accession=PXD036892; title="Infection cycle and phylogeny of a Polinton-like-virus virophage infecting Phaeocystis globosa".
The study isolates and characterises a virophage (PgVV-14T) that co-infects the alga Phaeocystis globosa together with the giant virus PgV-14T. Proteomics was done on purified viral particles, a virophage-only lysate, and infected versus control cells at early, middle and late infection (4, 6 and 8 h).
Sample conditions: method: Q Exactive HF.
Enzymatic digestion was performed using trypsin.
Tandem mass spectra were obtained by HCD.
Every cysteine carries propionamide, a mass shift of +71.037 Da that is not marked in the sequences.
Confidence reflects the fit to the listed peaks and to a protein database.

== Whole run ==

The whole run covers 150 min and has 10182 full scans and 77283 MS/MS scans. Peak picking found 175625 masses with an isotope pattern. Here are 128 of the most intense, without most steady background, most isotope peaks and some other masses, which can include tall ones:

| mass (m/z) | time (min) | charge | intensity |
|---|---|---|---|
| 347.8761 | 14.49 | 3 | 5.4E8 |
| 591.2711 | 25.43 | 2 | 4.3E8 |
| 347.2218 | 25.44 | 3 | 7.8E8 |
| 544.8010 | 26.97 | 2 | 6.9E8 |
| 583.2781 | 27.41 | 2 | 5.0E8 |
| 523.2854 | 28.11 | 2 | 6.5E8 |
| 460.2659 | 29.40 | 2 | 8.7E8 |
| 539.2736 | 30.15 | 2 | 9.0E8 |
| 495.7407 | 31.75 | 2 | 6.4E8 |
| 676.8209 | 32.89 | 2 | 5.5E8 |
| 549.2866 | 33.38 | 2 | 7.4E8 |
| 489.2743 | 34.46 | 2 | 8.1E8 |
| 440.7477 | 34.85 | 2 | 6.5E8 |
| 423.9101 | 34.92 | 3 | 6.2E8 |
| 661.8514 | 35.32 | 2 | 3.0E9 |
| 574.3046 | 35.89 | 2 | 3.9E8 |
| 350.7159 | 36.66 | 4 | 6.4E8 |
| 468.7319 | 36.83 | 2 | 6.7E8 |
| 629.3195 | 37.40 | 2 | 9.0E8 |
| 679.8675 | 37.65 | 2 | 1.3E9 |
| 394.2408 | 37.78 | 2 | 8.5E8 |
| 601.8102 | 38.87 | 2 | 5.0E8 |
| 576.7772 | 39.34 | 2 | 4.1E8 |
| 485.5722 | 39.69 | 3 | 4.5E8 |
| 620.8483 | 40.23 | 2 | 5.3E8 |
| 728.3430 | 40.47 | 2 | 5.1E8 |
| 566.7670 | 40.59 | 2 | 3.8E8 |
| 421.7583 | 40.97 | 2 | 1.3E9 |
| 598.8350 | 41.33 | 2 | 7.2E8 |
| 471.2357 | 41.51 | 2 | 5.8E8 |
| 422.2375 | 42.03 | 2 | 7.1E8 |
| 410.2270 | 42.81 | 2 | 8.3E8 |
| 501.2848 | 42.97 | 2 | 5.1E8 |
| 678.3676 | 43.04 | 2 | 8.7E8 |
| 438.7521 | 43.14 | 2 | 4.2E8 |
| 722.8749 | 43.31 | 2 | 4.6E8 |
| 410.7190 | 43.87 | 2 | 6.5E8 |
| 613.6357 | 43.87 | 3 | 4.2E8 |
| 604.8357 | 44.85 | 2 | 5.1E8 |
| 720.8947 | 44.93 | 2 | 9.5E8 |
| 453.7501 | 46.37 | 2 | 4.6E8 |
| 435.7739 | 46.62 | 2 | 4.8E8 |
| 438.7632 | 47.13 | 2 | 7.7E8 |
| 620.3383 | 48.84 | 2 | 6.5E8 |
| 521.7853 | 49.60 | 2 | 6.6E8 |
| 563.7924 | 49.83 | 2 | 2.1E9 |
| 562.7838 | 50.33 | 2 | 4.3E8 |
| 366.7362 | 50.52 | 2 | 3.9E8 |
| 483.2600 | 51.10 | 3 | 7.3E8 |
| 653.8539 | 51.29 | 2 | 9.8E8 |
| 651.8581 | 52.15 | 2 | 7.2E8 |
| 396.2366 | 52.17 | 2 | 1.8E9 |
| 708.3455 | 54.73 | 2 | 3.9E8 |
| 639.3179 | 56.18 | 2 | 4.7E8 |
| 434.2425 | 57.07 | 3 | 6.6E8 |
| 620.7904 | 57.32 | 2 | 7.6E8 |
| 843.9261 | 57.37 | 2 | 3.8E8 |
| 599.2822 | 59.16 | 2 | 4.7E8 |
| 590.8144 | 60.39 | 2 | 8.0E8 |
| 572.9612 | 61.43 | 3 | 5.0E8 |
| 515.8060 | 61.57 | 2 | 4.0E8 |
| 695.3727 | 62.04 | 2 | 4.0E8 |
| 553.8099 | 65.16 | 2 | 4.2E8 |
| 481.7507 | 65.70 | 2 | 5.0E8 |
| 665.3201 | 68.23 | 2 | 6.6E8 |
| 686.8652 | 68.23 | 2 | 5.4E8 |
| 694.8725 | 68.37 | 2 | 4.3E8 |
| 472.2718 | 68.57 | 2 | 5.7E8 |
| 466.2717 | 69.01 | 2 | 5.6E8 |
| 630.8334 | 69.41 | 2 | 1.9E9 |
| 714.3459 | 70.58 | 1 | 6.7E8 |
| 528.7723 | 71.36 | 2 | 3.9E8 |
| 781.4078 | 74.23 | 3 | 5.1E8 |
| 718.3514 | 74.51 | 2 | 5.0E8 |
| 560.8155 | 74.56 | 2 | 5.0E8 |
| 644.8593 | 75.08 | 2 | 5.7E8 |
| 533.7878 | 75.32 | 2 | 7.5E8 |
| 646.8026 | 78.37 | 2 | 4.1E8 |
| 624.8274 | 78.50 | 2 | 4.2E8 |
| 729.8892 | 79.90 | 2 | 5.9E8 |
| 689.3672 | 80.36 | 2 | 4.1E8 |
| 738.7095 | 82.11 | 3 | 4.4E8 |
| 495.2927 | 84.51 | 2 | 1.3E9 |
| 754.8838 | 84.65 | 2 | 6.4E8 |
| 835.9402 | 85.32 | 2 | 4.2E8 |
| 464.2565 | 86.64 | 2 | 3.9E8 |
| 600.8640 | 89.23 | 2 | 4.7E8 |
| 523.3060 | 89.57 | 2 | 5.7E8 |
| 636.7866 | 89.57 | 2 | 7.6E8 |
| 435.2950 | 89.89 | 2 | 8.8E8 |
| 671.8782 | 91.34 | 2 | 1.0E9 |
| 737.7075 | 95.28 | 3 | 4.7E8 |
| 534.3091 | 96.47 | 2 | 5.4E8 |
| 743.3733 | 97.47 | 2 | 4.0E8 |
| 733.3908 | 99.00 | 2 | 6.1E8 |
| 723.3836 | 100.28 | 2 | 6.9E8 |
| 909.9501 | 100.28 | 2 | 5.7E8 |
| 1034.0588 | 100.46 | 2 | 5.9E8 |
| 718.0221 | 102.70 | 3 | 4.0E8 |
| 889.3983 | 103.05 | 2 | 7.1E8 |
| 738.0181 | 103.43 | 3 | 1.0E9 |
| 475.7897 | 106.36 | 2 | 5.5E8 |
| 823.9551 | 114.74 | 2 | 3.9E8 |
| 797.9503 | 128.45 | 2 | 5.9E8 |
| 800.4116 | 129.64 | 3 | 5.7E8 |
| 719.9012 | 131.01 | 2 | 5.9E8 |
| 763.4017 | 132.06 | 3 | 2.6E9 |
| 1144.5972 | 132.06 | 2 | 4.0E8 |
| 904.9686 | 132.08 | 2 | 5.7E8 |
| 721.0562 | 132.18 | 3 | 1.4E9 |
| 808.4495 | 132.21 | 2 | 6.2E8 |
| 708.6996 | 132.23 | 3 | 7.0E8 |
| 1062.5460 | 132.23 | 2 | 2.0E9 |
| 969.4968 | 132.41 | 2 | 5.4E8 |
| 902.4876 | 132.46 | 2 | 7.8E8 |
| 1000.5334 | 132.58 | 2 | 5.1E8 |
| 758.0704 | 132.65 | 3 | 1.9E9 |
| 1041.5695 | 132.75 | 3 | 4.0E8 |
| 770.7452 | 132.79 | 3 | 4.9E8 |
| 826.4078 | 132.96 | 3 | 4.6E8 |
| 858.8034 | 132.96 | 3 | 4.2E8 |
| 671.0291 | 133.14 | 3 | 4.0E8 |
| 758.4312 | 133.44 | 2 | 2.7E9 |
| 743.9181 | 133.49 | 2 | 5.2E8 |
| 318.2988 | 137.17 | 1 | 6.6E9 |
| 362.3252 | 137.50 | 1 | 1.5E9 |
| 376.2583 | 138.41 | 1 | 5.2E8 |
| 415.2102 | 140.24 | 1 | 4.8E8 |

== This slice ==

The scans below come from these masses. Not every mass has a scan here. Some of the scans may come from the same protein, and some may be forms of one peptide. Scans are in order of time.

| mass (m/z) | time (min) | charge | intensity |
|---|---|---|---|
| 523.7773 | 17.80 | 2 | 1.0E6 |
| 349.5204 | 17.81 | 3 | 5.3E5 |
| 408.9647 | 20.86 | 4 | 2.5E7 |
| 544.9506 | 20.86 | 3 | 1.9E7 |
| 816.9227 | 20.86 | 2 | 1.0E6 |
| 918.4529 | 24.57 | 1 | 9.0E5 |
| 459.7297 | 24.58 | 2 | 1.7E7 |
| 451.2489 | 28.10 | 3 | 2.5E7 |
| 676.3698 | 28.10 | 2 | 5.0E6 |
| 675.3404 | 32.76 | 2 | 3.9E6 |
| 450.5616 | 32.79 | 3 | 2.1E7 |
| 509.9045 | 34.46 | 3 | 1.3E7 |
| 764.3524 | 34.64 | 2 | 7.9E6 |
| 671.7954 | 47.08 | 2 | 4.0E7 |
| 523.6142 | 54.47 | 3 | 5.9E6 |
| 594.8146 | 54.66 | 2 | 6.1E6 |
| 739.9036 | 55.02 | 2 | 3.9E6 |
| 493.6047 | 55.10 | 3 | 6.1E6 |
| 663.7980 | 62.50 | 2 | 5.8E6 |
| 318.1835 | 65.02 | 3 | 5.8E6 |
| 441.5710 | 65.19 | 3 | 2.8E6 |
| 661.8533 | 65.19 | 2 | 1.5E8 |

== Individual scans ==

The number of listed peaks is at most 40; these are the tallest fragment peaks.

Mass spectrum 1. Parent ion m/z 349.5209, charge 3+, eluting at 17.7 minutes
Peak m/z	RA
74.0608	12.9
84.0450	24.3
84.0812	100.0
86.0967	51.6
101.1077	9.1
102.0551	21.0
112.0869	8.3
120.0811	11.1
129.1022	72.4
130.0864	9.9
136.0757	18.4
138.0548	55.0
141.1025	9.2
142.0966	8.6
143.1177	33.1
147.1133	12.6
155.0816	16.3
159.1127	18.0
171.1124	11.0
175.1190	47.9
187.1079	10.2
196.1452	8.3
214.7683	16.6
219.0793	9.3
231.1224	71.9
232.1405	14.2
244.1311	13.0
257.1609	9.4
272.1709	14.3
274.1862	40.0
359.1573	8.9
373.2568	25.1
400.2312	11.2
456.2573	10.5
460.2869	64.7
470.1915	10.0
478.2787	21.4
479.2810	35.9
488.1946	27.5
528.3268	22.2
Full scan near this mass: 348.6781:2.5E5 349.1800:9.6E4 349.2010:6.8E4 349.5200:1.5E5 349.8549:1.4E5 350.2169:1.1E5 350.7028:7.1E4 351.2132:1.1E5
Matches:
1. KDDEVSVVR | secure
Labelled peaks: 175.12: y1, 274.19: y2, 373.26: y3, 460.29: y4, 244.13: b2, 359.16: b3, 488.19: b4, 257.16: y2-NH3, 470.19: b4-H2O, 101.11: a1, 84.05: imm. E-H2O, 84.08: imm. K-NH3, 102.06: imm. E, 112.09: imm. R-NH3

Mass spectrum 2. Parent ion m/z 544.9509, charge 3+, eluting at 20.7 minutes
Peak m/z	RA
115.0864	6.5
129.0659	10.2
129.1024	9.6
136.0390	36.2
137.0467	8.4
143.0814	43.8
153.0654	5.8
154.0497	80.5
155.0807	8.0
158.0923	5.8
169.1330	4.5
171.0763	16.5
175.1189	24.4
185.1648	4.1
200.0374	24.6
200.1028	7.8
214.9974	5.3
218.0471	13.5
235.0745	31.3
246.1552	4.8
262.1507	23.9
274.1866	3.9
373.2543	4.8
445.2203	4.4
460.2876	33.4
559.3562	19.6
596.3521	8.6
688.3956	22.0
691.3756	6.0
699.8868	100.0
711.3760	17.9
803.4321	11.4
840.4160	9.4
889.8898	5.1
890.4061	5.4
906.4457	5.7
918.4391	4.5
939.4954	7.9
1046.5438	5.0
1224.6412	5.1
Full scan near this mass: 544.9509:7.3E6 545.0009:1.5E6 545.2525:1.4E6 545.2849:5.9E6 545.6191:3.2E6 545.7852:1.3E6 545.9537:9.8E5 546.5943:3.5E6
Against scan 1, this peptide measures about 586.29 Da heavier. The peaks in common include scan 1's y1, y2, y3 and y4.
Matches:
1. SM[Oxidation]PVRKDDEVSVVR | secure
Labelled peaks: 175.12: y1, 274.19: y2, 373.25: y3, 460.29: y4, 559.36: y5, 688.40: y6, 803.43: y7, 918.44: y8, 1046.54: y9, 699.89: y12^2+, 235.07: b2, 158.09: y1-NH3, 691.38: y12-NH3^2+, 171.08: b2-CH4SO, 596.35: int PVRKD, 711.38: int PVRKDD

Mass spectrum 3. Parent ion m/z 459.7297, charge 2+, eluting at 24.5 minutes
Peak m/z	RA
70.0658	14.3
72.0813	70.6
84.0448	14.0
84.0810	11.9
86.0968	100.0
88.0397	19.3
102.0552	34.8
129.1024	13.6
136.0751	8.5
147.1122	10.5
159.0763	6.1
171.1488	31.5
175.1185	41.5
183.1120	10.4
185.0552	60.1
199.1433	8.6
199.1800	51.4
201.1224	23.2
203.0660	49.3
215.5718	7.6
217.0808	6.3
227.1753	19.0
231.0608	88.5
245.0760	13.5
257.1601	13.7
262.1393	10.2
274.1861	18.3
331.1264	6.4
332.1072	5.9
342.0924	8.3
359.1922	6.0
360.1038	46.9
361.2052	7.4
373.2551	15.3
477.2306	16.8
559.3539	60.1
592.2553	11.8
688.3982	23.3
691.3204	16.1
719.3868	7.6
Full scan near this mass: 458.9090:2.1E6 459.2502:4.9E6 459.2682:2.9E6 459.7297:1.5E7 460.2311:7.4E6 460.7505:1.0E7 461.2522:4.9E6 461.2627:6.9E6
Against scan 1, this peptide measures about 128.10 Da lighter. Shared peaks include that scan's y1, y2 and y3. Moved by the same mass: scan 1's b3 to 231.06 (b2 here), b4 to 360.10 (b3 here).
Matches:
1. DDEVSVVR | secure
Labelled peaks: 175.12: y1, 274.19: y2, 373.26: y3, 559.35: y5, 688.40: y6, 231.06: b2, 360.10: b3, 257.16: y2-NH3, 342.09: b3-H2O, 88.04: a1, 203.07: a2, 332.11: a3, 171.15: int VV-CO, 199.14: int VV, 217.08: int DE-CO, 245.08: int DE, 72.08: imm. V, 84.04: imm. E-H2O, 102.06: imm. E

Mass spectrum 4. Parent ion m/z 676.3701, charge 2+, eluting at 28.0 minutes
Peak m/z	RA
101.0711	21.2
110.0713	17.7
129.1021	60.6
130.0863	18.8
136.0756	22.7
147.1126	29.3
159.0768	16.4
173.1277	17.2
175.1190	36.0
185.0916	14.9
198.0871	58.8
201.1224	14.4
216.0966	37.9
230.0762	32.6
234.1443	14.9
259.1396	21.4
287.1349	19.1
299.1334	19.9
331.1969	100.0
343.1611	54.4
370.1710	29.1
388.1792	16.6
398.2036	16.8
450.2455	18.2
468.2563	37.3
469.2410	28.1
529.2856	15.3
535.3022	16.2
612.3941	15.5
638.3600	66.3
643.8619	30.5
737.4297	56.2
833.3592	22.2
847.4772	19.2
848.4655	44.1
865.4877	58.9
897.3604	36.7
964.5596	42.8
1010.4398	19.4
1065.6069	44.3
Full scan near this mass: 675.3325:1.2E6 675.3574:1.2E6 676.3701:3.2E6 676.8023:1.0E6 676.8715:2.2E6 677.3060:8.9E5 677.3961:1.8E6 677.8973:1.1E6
Matches:
1. ASGATVQVGIHPSK | secure
Labelled peaks: 147.11: y1, 234.14: y2, 331.20: y3, 468.26: y4, 638.36: y6, 737.43: y7, 865.49: y8, 964.56: y9, 1065.61: y10, 159.08: b2, 216.10: b3, 287.13: b4, 388.18: b5, 129.10: y1-H2O, 130.09: y1-NH3, 450.25: y4-H2O, 847.48: y8-H2O, 848.47: y8-NH3, 198.09: b3-H2O, 370.17: b5-H2O, 469.24: b6-H2O, 259.14: a4, 173.13: int TV-CO, 185.09: int PS, 201.12: int TV, 101.07: imm. Q, 110.07: imm. H

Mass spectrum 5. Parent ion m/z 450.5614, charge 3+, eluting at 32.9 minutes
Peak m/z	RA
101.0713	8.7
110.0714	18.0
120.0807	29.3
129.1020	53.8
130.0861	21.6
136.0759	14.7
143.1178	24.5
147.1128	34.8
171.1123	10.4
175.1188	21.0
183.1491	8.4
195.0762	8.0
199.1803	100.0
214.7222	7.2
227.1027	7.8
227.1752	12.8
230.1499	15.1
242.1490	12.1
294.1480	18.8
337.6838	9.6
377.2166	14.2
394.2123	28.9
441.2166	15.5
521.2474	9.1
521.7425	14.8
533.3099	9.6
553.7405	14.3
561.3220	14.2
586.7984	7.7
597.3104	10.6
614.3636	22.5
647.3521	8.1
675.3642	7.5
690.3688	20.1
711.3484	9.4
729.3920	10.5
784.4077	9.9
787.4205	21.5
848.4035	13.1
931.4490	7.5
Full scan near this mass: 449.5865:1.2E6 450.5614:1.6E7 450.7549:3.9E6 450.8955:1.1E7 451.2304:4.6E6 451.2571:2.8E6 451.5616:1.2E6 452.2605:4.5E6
Matches:
1. LLQM[Oxidation]HNGVFM[Oxidation]K | secure
Labelled peaks: 147.11: y1, 294.15: y2, 441.22: y3, 597.31: y5, 711.35: y6, 848.40: y7, 227.18: b2, 129.10: y1-H2O, 130.09: y1-NH3, 230.15: y2-CH4SO, 377.22: y3-CH4SO, 533.31: y5-CH4SO, 647.35: y6-CH4SO, 784.41: y7-CH4SO, 931.45: y8-CH4SO, 553.74: y9-NH3^2+, 199.18: a2, 242.15: int LQ, 101.07: imm. Q, 110.07: imm. H, 120.08: imm. F

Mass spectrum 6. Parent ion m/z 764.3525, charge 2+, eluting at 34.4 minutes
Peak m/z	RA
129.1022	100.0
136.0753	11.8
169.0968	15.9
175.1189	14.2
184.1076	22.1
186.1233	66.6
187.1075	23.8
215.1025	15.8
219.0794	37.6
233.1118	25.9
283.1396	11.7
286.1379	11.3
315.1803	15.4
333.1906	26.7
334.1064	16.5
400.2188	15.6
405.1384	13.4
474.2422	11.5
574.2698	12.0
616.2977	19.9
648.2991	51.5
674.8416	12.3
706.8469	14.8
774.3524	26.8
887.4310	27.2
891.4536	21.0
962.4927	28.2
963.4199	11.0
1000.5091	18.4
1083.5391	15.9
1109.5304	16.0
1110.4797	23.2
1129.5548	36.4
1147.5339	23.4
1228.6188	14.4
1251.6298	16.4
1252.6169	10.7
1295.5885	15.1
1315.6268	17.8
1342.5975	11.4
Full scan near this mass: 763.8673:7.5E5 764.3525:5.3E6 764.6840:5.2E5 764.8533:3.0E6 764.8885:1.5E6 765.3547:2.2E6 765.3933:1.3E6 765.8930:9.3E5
Matches:
1. GKFSEKDVAM[Oxidation]ADVD | probable
Labelled peaks: 233.11: y2, 186.12: b2, 333.19: b3, 891.45: b8, 962.49: b9, 1109.53: b10, 1295.59: b12, 648.30: b12^2+, 215.10: y2-H2O, 169.10: b2-NH3, 315.18: b3-H2O, 286.14: int DVA, 334.11: int M[Oxidation]AD

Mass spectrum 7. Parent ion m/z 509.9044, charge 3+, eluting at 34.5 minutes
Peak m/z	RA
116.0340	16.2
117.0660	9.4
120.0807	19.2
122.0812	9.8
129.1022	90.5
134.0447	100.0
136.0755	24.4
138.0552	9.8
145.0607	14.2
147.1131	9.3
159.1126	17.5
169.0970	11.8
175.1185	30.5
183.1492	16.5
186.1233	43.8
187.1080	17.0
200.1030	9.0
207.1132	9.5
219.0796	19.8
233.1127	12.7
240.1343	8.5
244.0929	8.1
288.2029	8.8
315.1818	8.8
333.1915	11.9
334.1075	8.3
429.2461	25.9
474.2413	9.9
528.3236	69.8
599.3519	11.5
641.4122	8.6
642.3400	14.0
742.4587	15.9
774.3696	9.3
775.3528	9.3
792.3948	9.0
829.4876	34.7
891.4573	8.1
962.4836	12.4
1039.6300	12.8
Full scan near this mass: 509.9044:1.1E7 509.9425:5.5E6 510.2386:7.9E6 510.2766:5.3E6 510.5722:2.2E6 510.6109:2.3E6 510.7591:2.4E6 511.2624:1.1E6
The same neutral mass as scan 6, at another charge and at about the same time. Recurring here: scan 6's b2, b3, b8, b9 and y2.
Matches:
1. GKFSEKDVAM[Oxidation]ADVD | secure
Labelled peaks: 134.04: y1, 233.11: y2, 186.12: b2, 333.19: b3, 792.39: b7, 891.46: b8, 962.48: b9, 116.03: y1-H2O, 169.10: b2-NH3, 315.18: b3-H2O, 774.37: b7-H2O, 334.11: int M[Oxidation]AD, 120.08: imm. F

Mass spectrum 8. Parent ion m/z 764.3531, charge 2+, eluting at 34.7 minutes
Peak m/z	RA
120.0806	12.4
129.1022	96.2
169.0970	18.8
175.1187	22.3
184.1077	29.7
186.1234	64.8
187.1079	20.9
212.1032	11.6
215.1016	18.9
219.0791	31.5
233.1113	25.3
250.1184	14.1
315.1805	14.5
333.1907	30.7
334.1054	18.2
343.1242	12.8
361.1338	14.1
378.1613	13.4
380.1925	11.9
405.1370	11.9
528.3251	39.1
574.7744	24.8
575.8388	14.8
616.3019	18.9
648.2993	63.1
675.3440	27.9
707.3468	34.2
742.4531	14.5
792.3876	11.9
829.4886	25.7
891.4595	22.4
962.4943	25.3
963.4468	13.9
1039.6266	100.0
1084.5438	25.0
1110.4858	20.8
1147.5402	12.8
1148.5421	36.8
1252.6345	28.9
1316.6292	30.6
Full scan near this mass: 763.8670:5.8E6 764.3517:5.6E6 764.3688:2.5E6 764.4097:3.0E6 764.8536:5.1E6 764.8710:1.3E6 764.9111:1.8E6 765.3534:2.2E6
Same neutral mass as scan 7, in a different charge state and at about the same time. Recurring here: that scan's b2, b3, b7, b8, b9 and y2.
Matches:
1. GKFSEKDVAM[Oxidation]ADVD | probable
Labelled peaks: 233.11: y2, 186.12: b2, 333.19: b3, 792.39: b7, 891.46: b8, 962.49: b9, 648.30: b12^2+, 215.10: y2-H2O, 169.10: b2-NH3, 315.18: b3-H2O, 334.11: int M[Oxidation]AD, 120.08: imm. F

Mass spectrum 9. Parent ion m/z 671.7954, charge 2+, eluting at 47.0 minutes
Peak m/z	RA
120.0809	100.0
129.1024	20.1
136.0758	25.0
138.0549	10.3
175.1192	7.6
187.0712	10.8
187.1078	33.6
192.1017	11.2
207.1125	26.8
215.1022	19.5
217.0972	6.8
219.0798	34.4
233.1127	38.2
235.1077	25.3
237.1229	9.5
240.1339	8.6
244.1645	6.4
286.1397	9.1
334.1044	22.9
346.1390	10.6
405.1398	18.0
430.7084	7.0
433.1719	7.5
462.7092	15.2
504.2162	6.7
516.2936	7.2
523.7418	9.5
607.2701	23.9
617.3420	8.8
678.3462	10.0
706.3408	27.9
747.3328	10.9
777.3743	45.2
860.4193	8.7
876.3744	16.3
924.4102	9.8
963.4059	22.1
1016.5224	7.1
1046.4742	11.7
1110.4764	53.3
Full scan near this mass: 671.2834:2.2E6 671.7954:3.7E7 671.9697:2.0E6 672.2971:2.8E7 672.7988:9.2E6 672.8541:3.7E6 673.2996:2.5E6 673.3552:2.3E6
Compared with scan 6, this peptide measures about 185.11 Da lighter. Shared peaks include scan 6's y2. Shifted by that mass: that scan's b8 to 706.34 (b6 here), b9 to 777.37 (b7 here), b10 to 924.41 (b8 here), b12 to 1110.48 (b10 here).
Matches:
1. FSEKDVAM[Oxidation]ADVD | secure
Labelled peaks: 233.11: y2, 235.11: b2, 607.27: b5, 706.34: b6, 777.37: b7, 924.41: b8, 462.71: b8^2+, 1110.48: b10, 215.10: y2-H2O, 217.10: b2-H2O, 346.14: b3-H2O, 1046.47: b10-CH4SO, 207.11: a2, 678.35: a6, 187.07: int AD, 219.08: int AM[Oxidation], 286.14: int DVA, 334.10: int M[Oxidation]AD, 405.14: int AM[Oxidation]AD, 433.17: int DVAM[Oxidation], 120.08: imm. F

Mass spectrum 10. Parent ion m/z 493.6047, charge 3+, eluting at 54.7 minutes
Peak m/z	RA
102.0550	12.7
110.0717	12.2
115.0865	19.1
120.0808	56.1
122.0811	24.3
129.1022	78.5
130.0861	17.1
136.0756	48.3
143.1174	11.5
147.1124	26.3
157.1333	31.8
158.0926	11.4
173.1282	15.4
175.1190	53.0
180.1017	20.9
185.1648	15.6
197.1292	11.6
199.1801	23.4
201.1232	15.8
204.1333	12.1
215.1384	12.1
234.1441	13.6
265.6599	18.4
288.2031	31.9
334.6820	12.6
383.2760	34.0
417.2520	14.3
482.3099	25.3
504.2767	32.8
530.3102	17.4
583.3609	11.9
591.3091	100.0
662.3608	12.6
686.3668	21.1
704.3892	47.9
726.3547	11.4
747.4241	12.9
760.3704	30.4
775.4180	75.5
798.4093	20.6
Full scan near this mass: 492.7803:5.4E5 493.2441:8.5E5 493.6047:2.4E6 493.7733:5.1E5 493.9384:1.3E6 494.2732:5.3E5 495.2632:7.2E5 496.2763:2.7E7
Matches:
1. RIIM[Oxidation]SSALSSELR | secure
Labelled peaks: 175.12: y1, 288.20: y2, 417.25: y3, 504.28: y4, 591.31: y5, 383.28: b3, 530.31: b4, 265.66: b4^2+, 775.42: b7, 158.09: y1-NH3, 686.37: b6-H2O, 173.13: int LS-CO, 201.12: int LS, 102.06: imm. E

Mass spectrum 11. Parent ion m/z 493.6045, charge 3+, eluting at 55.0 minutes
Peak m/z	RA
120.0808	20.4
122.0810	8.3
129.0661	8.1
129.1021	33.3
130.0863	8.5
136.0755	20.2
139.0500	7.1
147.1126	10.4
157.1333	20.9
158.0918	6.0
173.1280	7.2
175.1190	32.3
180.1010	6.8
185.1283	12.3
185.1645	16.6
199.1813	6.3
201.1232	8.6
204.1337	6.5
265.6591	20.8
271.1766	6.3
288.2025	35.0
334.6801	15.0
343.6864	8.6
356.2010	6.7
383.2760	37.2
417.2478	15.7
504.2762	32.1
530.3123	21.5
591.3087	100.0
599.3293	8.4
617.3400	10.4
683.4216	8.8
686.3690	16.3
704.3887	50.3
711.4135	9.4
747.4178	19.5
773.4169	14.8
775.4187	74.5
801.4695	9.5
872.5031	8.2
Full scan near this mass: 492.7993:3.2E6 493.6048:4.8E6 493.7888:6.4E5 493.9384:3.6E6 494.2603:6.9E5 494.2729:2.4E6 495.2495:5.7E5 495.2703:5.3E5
The same precursor as scan 10 and at about the same time. Recurring here: that scan's b4, b4^2+, b7, y1, y2, y3, y4 and y5.
Matches:
1. RIIM[Oxidation]SSALSSELR | secure
Labelled peaks: 175.12: y1, 288.20: y2, 417.25: y3, 504.28: y4, 591.31: y5, 383.28: b3, 530.31: b4, 265.66: b4^2+, 617.34: b5, 775.42: b7, 158.09: y1-NH3, 271.18: y2-NH3, 599.33: b5-H2O, 686.37: b6-H2O, 343.69: b6-H2O^2+, 711.41: b7-CH4SO, 747.42: a7, 157.13: int AL-CO, 173.13: int LS-CO, 185.13: int AL, 201.12: int LS

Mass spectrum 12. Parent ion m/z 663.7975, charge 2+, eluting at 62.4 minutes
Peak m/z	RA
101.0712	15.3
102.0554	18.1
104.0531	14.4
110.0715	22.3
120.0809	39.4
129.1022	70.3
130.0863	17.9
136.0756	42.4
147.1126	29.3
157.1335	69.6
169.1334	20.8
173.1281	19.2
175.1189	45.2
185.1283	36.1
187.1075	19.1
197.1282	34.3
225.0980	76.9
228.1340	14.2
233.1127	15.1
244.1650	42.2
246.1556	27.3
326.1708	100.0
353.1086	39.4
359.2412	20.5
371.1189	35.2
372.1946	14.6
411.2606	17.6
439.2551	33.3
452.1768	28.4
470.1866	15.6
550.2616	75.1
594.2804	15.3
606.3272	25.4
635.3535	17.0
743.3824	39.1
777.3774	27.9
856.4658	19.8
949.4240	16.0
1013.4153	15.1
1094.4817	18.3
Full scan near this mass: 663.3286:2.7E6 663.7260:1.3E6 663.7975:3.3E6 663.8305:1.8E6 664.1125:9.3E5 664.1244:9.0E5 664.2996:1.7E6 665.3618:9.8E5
Relative to scan 9, this peptide measures about 16.00 Da lighter. Shared peaks include scan 9's b7 and y2. Moved by the same mass: that scan's b10 to 1094.48.
Matches:
1. FSEKDVAMADVD | uncertain
Labelled peaks: 233.11: y2, 777.38: b7, 1094.48: b10, 102.06: imm. E, 104.05: imm. M, 120.08: imm. F

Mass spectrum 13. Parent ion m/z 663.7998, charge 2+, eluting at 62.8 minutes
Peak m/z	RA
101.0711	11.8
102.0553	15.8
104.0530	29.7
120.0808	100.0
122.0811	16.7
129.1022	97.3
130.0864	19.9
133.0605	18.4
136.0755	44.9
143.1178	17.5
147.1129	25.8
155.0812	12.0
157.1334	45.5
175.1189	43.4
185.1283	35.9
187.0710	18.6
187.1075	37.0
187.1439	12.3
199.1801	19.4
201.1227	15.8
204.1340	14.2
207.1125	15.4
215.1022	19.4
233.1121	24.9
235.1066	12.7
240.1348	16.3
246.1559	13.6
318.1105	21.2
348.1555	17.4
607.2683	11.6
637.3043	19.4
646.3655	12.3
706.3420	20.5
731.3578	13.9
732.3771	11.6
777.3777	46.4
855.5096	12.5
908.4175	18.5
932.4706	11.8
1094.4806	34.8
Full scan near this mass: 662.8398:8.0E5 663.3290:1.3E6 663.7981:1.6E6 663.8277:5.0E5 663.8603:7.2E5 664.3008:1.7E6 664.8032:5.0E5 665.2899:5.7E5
Compared with scan 9, the neutral mass is about 15.99 Da lighter. Recurring here: that scan's b2, b5, b6, b7 and y2. Moved by the same mass: scan 9's b8 to 908.42, b10 to 1094.48.
Matches:
1. FSEKDVAMADVD | secure
Labelled peaks: 233.11: y2, 235.11: b2, 607.27: b5, 706.34: b6, 777.38: b7, 908.42: b8, 1094.48: b10, 215.10: y2-H2O, 207.11: a2, 318.11: int MAD, 102.06: imm. E, 104.05: imm. M, 120.08: imm. F

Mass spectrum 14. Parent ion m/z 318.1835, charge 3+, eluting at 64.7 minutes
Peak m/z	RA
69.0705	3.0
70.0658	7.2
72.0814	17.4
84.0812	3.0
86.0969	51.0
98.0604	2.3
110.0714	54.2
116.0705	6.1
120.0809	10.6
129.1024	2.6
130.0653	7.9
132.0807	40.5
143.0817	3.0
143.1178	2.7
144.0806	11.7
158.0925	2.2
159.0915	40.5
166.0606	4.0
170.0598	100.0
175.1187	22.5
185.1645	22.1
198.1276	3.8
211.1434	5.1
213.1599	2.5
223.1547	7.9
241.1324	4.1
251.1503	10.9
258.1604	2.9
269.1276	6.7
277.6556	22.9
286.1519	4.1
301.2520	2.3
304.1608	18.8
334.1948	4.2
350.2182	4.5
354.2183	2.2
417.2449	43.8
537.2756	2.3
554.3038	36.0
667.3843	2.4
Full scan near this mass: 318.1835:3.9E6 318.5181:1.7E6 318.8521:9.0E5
Matches:
1. WVIHVE[Methyl]R | outside chance
Labelled peaks: 175.12: y1, 417.24: y3, 554.30: y4, 277.66: y4^2+, 667.38: y5, 334.19: y5^2+, 286.15: b2, 158.09: y1-NH3, 537.28: y4-NH3, 258.16: a2, 185.16: int VI-CO, 213.16: int VI, 223.15: int IH-CO, 251.15: int IH, 350.22: int VIH, 72.08: imm. V, 86.10: imm. L/I, 110.07: imm. H, 159.09: imm. W

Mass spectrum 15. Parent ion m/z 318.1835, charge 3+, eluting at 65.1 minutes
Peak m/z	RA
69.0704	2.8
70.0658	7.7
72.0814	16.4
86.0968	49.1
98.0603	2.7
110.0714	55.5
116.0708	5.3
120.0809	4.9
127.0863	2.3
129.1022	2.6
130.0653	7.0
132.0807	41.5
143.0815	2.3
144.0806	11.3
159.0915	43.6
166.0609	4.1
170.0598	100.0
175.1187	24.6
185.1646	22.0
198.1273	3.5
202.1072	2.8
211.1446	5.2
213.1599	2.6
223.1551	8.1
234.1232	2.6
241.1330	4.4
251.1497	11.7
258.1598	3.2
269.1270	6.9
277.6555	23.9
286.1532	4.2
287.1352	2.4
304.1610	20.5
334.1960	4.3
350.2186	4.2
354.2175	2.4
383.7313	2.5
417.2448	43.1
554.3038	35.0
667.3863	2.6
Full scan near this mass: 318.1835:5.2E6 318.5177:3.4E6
Matches: no reliable match

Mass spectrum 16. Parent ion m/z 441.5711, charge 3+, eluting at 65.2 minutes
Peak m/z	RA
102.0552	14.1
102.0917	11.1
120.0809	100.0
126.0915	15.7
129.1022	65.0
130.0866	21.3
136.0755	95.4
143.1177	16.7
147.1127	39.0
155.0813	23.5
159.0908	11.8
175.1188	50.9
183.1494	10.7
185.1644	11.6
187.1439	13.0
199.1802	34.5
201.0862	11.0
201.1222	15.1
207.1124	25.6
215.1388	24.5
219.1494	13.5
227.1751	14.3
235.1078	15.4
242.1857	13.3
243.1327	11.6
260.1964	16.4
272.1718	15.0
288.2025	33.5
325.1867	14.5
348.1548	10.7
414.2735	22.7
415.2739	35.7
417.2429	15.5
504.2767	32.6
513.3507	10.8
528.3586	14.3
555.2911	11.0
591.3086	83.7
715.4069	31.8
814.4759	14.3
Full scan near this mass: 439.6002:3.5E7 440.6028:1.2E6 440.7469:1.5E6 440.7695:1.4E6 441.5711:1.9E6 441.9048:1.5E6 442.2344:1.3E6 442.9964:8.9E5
Against scan 11, the neutral mass is about 156.10 Da lighter. Recurring here: that scan's y1, y2, y3, y4 and y5. Moved by the same mass: scan 11's b3 to 227.18 (b2 here).
Matches:
1. IIM[Oxidation]SSALSSELR | secure
Labelled peaks: 175.12: y1, 288.20: y2, 417.24: y3, 504.28: y4, 591.31: y5, 227.18: b2, 199.18: a2, 102.06: imm. E

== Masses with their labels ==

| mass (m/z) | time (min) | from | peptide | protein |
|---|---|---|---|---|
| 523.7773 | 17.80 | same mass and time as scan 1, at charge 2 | KDDEVSVVR | KOW domain-containing protein (A0A7S0HHD8) |
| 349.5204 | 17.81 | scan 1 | KDDEVSVVR | KOW domain-containing protein (A0A7S0HHD8) |
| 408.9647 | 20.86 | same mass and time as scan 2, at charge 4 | SM[Oxidation]PVRKDDEVSVVR | KOW domain-containing protein (A0A7S0HHD8) |
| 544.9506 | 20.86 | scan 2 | SM[Oxidation]PVRKDDEVSVVR | KOW domain-containing protein (A0A7S0HHD8) |
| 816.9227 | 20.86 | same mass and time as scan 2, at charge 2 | SM[Oxidation]PVRKDDEVSVVR | KOW domain-containing protein (A0A7S0HHD8) |
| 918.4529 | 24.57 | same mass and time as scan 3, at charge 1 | DDEVSVVR | KOW domain-containing protein (A0A7S0HHD8) |
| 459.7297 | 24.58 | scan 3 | DDEVSVVR | KOW domain-containing protein (A0A7S0HHD8) |
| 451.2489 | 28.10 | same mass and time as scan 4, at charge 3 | ASGATVQVGIHPSK | KOW domain-containing protein (A0A7S0HHD8) |
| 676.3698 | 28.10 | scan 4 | ASGATVQVGIHPSK | KOW domain-containing protein (A0A7S0HHD8) |
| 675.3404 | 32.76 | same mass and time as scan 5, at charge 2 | LLQM[Oxidation]HNGVFM[Oxidation]K | Ribosomal protein L30 ferredoxin-like fold domain-containing protein (A0A6T5UV82) |
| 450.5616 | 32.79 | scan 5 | LLQM[Oxidation]HNGVFM[Oxidation]K | Ribosomal protein L30 ferredoxin-like fold domain-containing protein (A0A6T5UV82) |
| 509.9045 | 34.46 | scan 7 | GKFSEKDVAM[Oxidation]ADVD | KOW domain-containing protein (A0A7S0HHD8) |
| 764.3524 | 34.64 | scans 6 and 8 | GKFSEKDVAM[Oxidation]ADVD | KOW domain-containing protein (A0A7S0HHD8) |
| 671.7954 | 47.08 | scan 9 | FSEKDVAM[Oxidation]ADVD | KOW domain-containing protein (A0A7S0HHD8) |
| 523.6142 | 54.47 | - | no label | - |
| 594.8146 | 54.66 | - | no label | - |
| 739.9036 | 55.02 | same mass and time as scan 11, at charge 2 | RIIM[Oxidation]SSALSSELR | KOW domain-containing protein (A0A7S0HHD8) |
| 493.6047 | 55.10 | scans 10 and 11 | RIIM[Oxidation]SSALSSELR | KOW domain-containing protein (A0A7S0HHD8) |
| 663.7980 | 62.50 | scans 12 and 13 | FSEKDVAMADVD | KOW domain-containing protein (A0A7S0HHD8) |
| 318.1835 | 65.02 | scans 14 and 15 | WVIHVE[Methyl]R (only a guess) | KOW domain-containing protein (A0A7S0HHD8), if the peptide is right |
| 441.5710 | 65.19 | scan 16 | IIM[Oxidation]SSALSSELR | KOW domain-containing protein (A0A7S0HHD8) |
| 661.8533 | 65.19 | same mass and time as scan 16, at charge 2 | IIM[Oxidation]SSALSSELR | KOW domain-containing protein (A0A7S0HHD8) |

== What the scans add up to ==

- Scans 1, 2, 3, 4, 6, 7, 8, 9, 10, 11, 13 and 16: 8 peptides of KOW domain-containing protein (PANT1444_LOCUS5084, A0A7S0HHD8, Phaeocystis antarctica). These scans cover residues 47-59, 66-79, 109-122 and 152-165 of its 165 residues. Scans 12 and 14 may belong here too.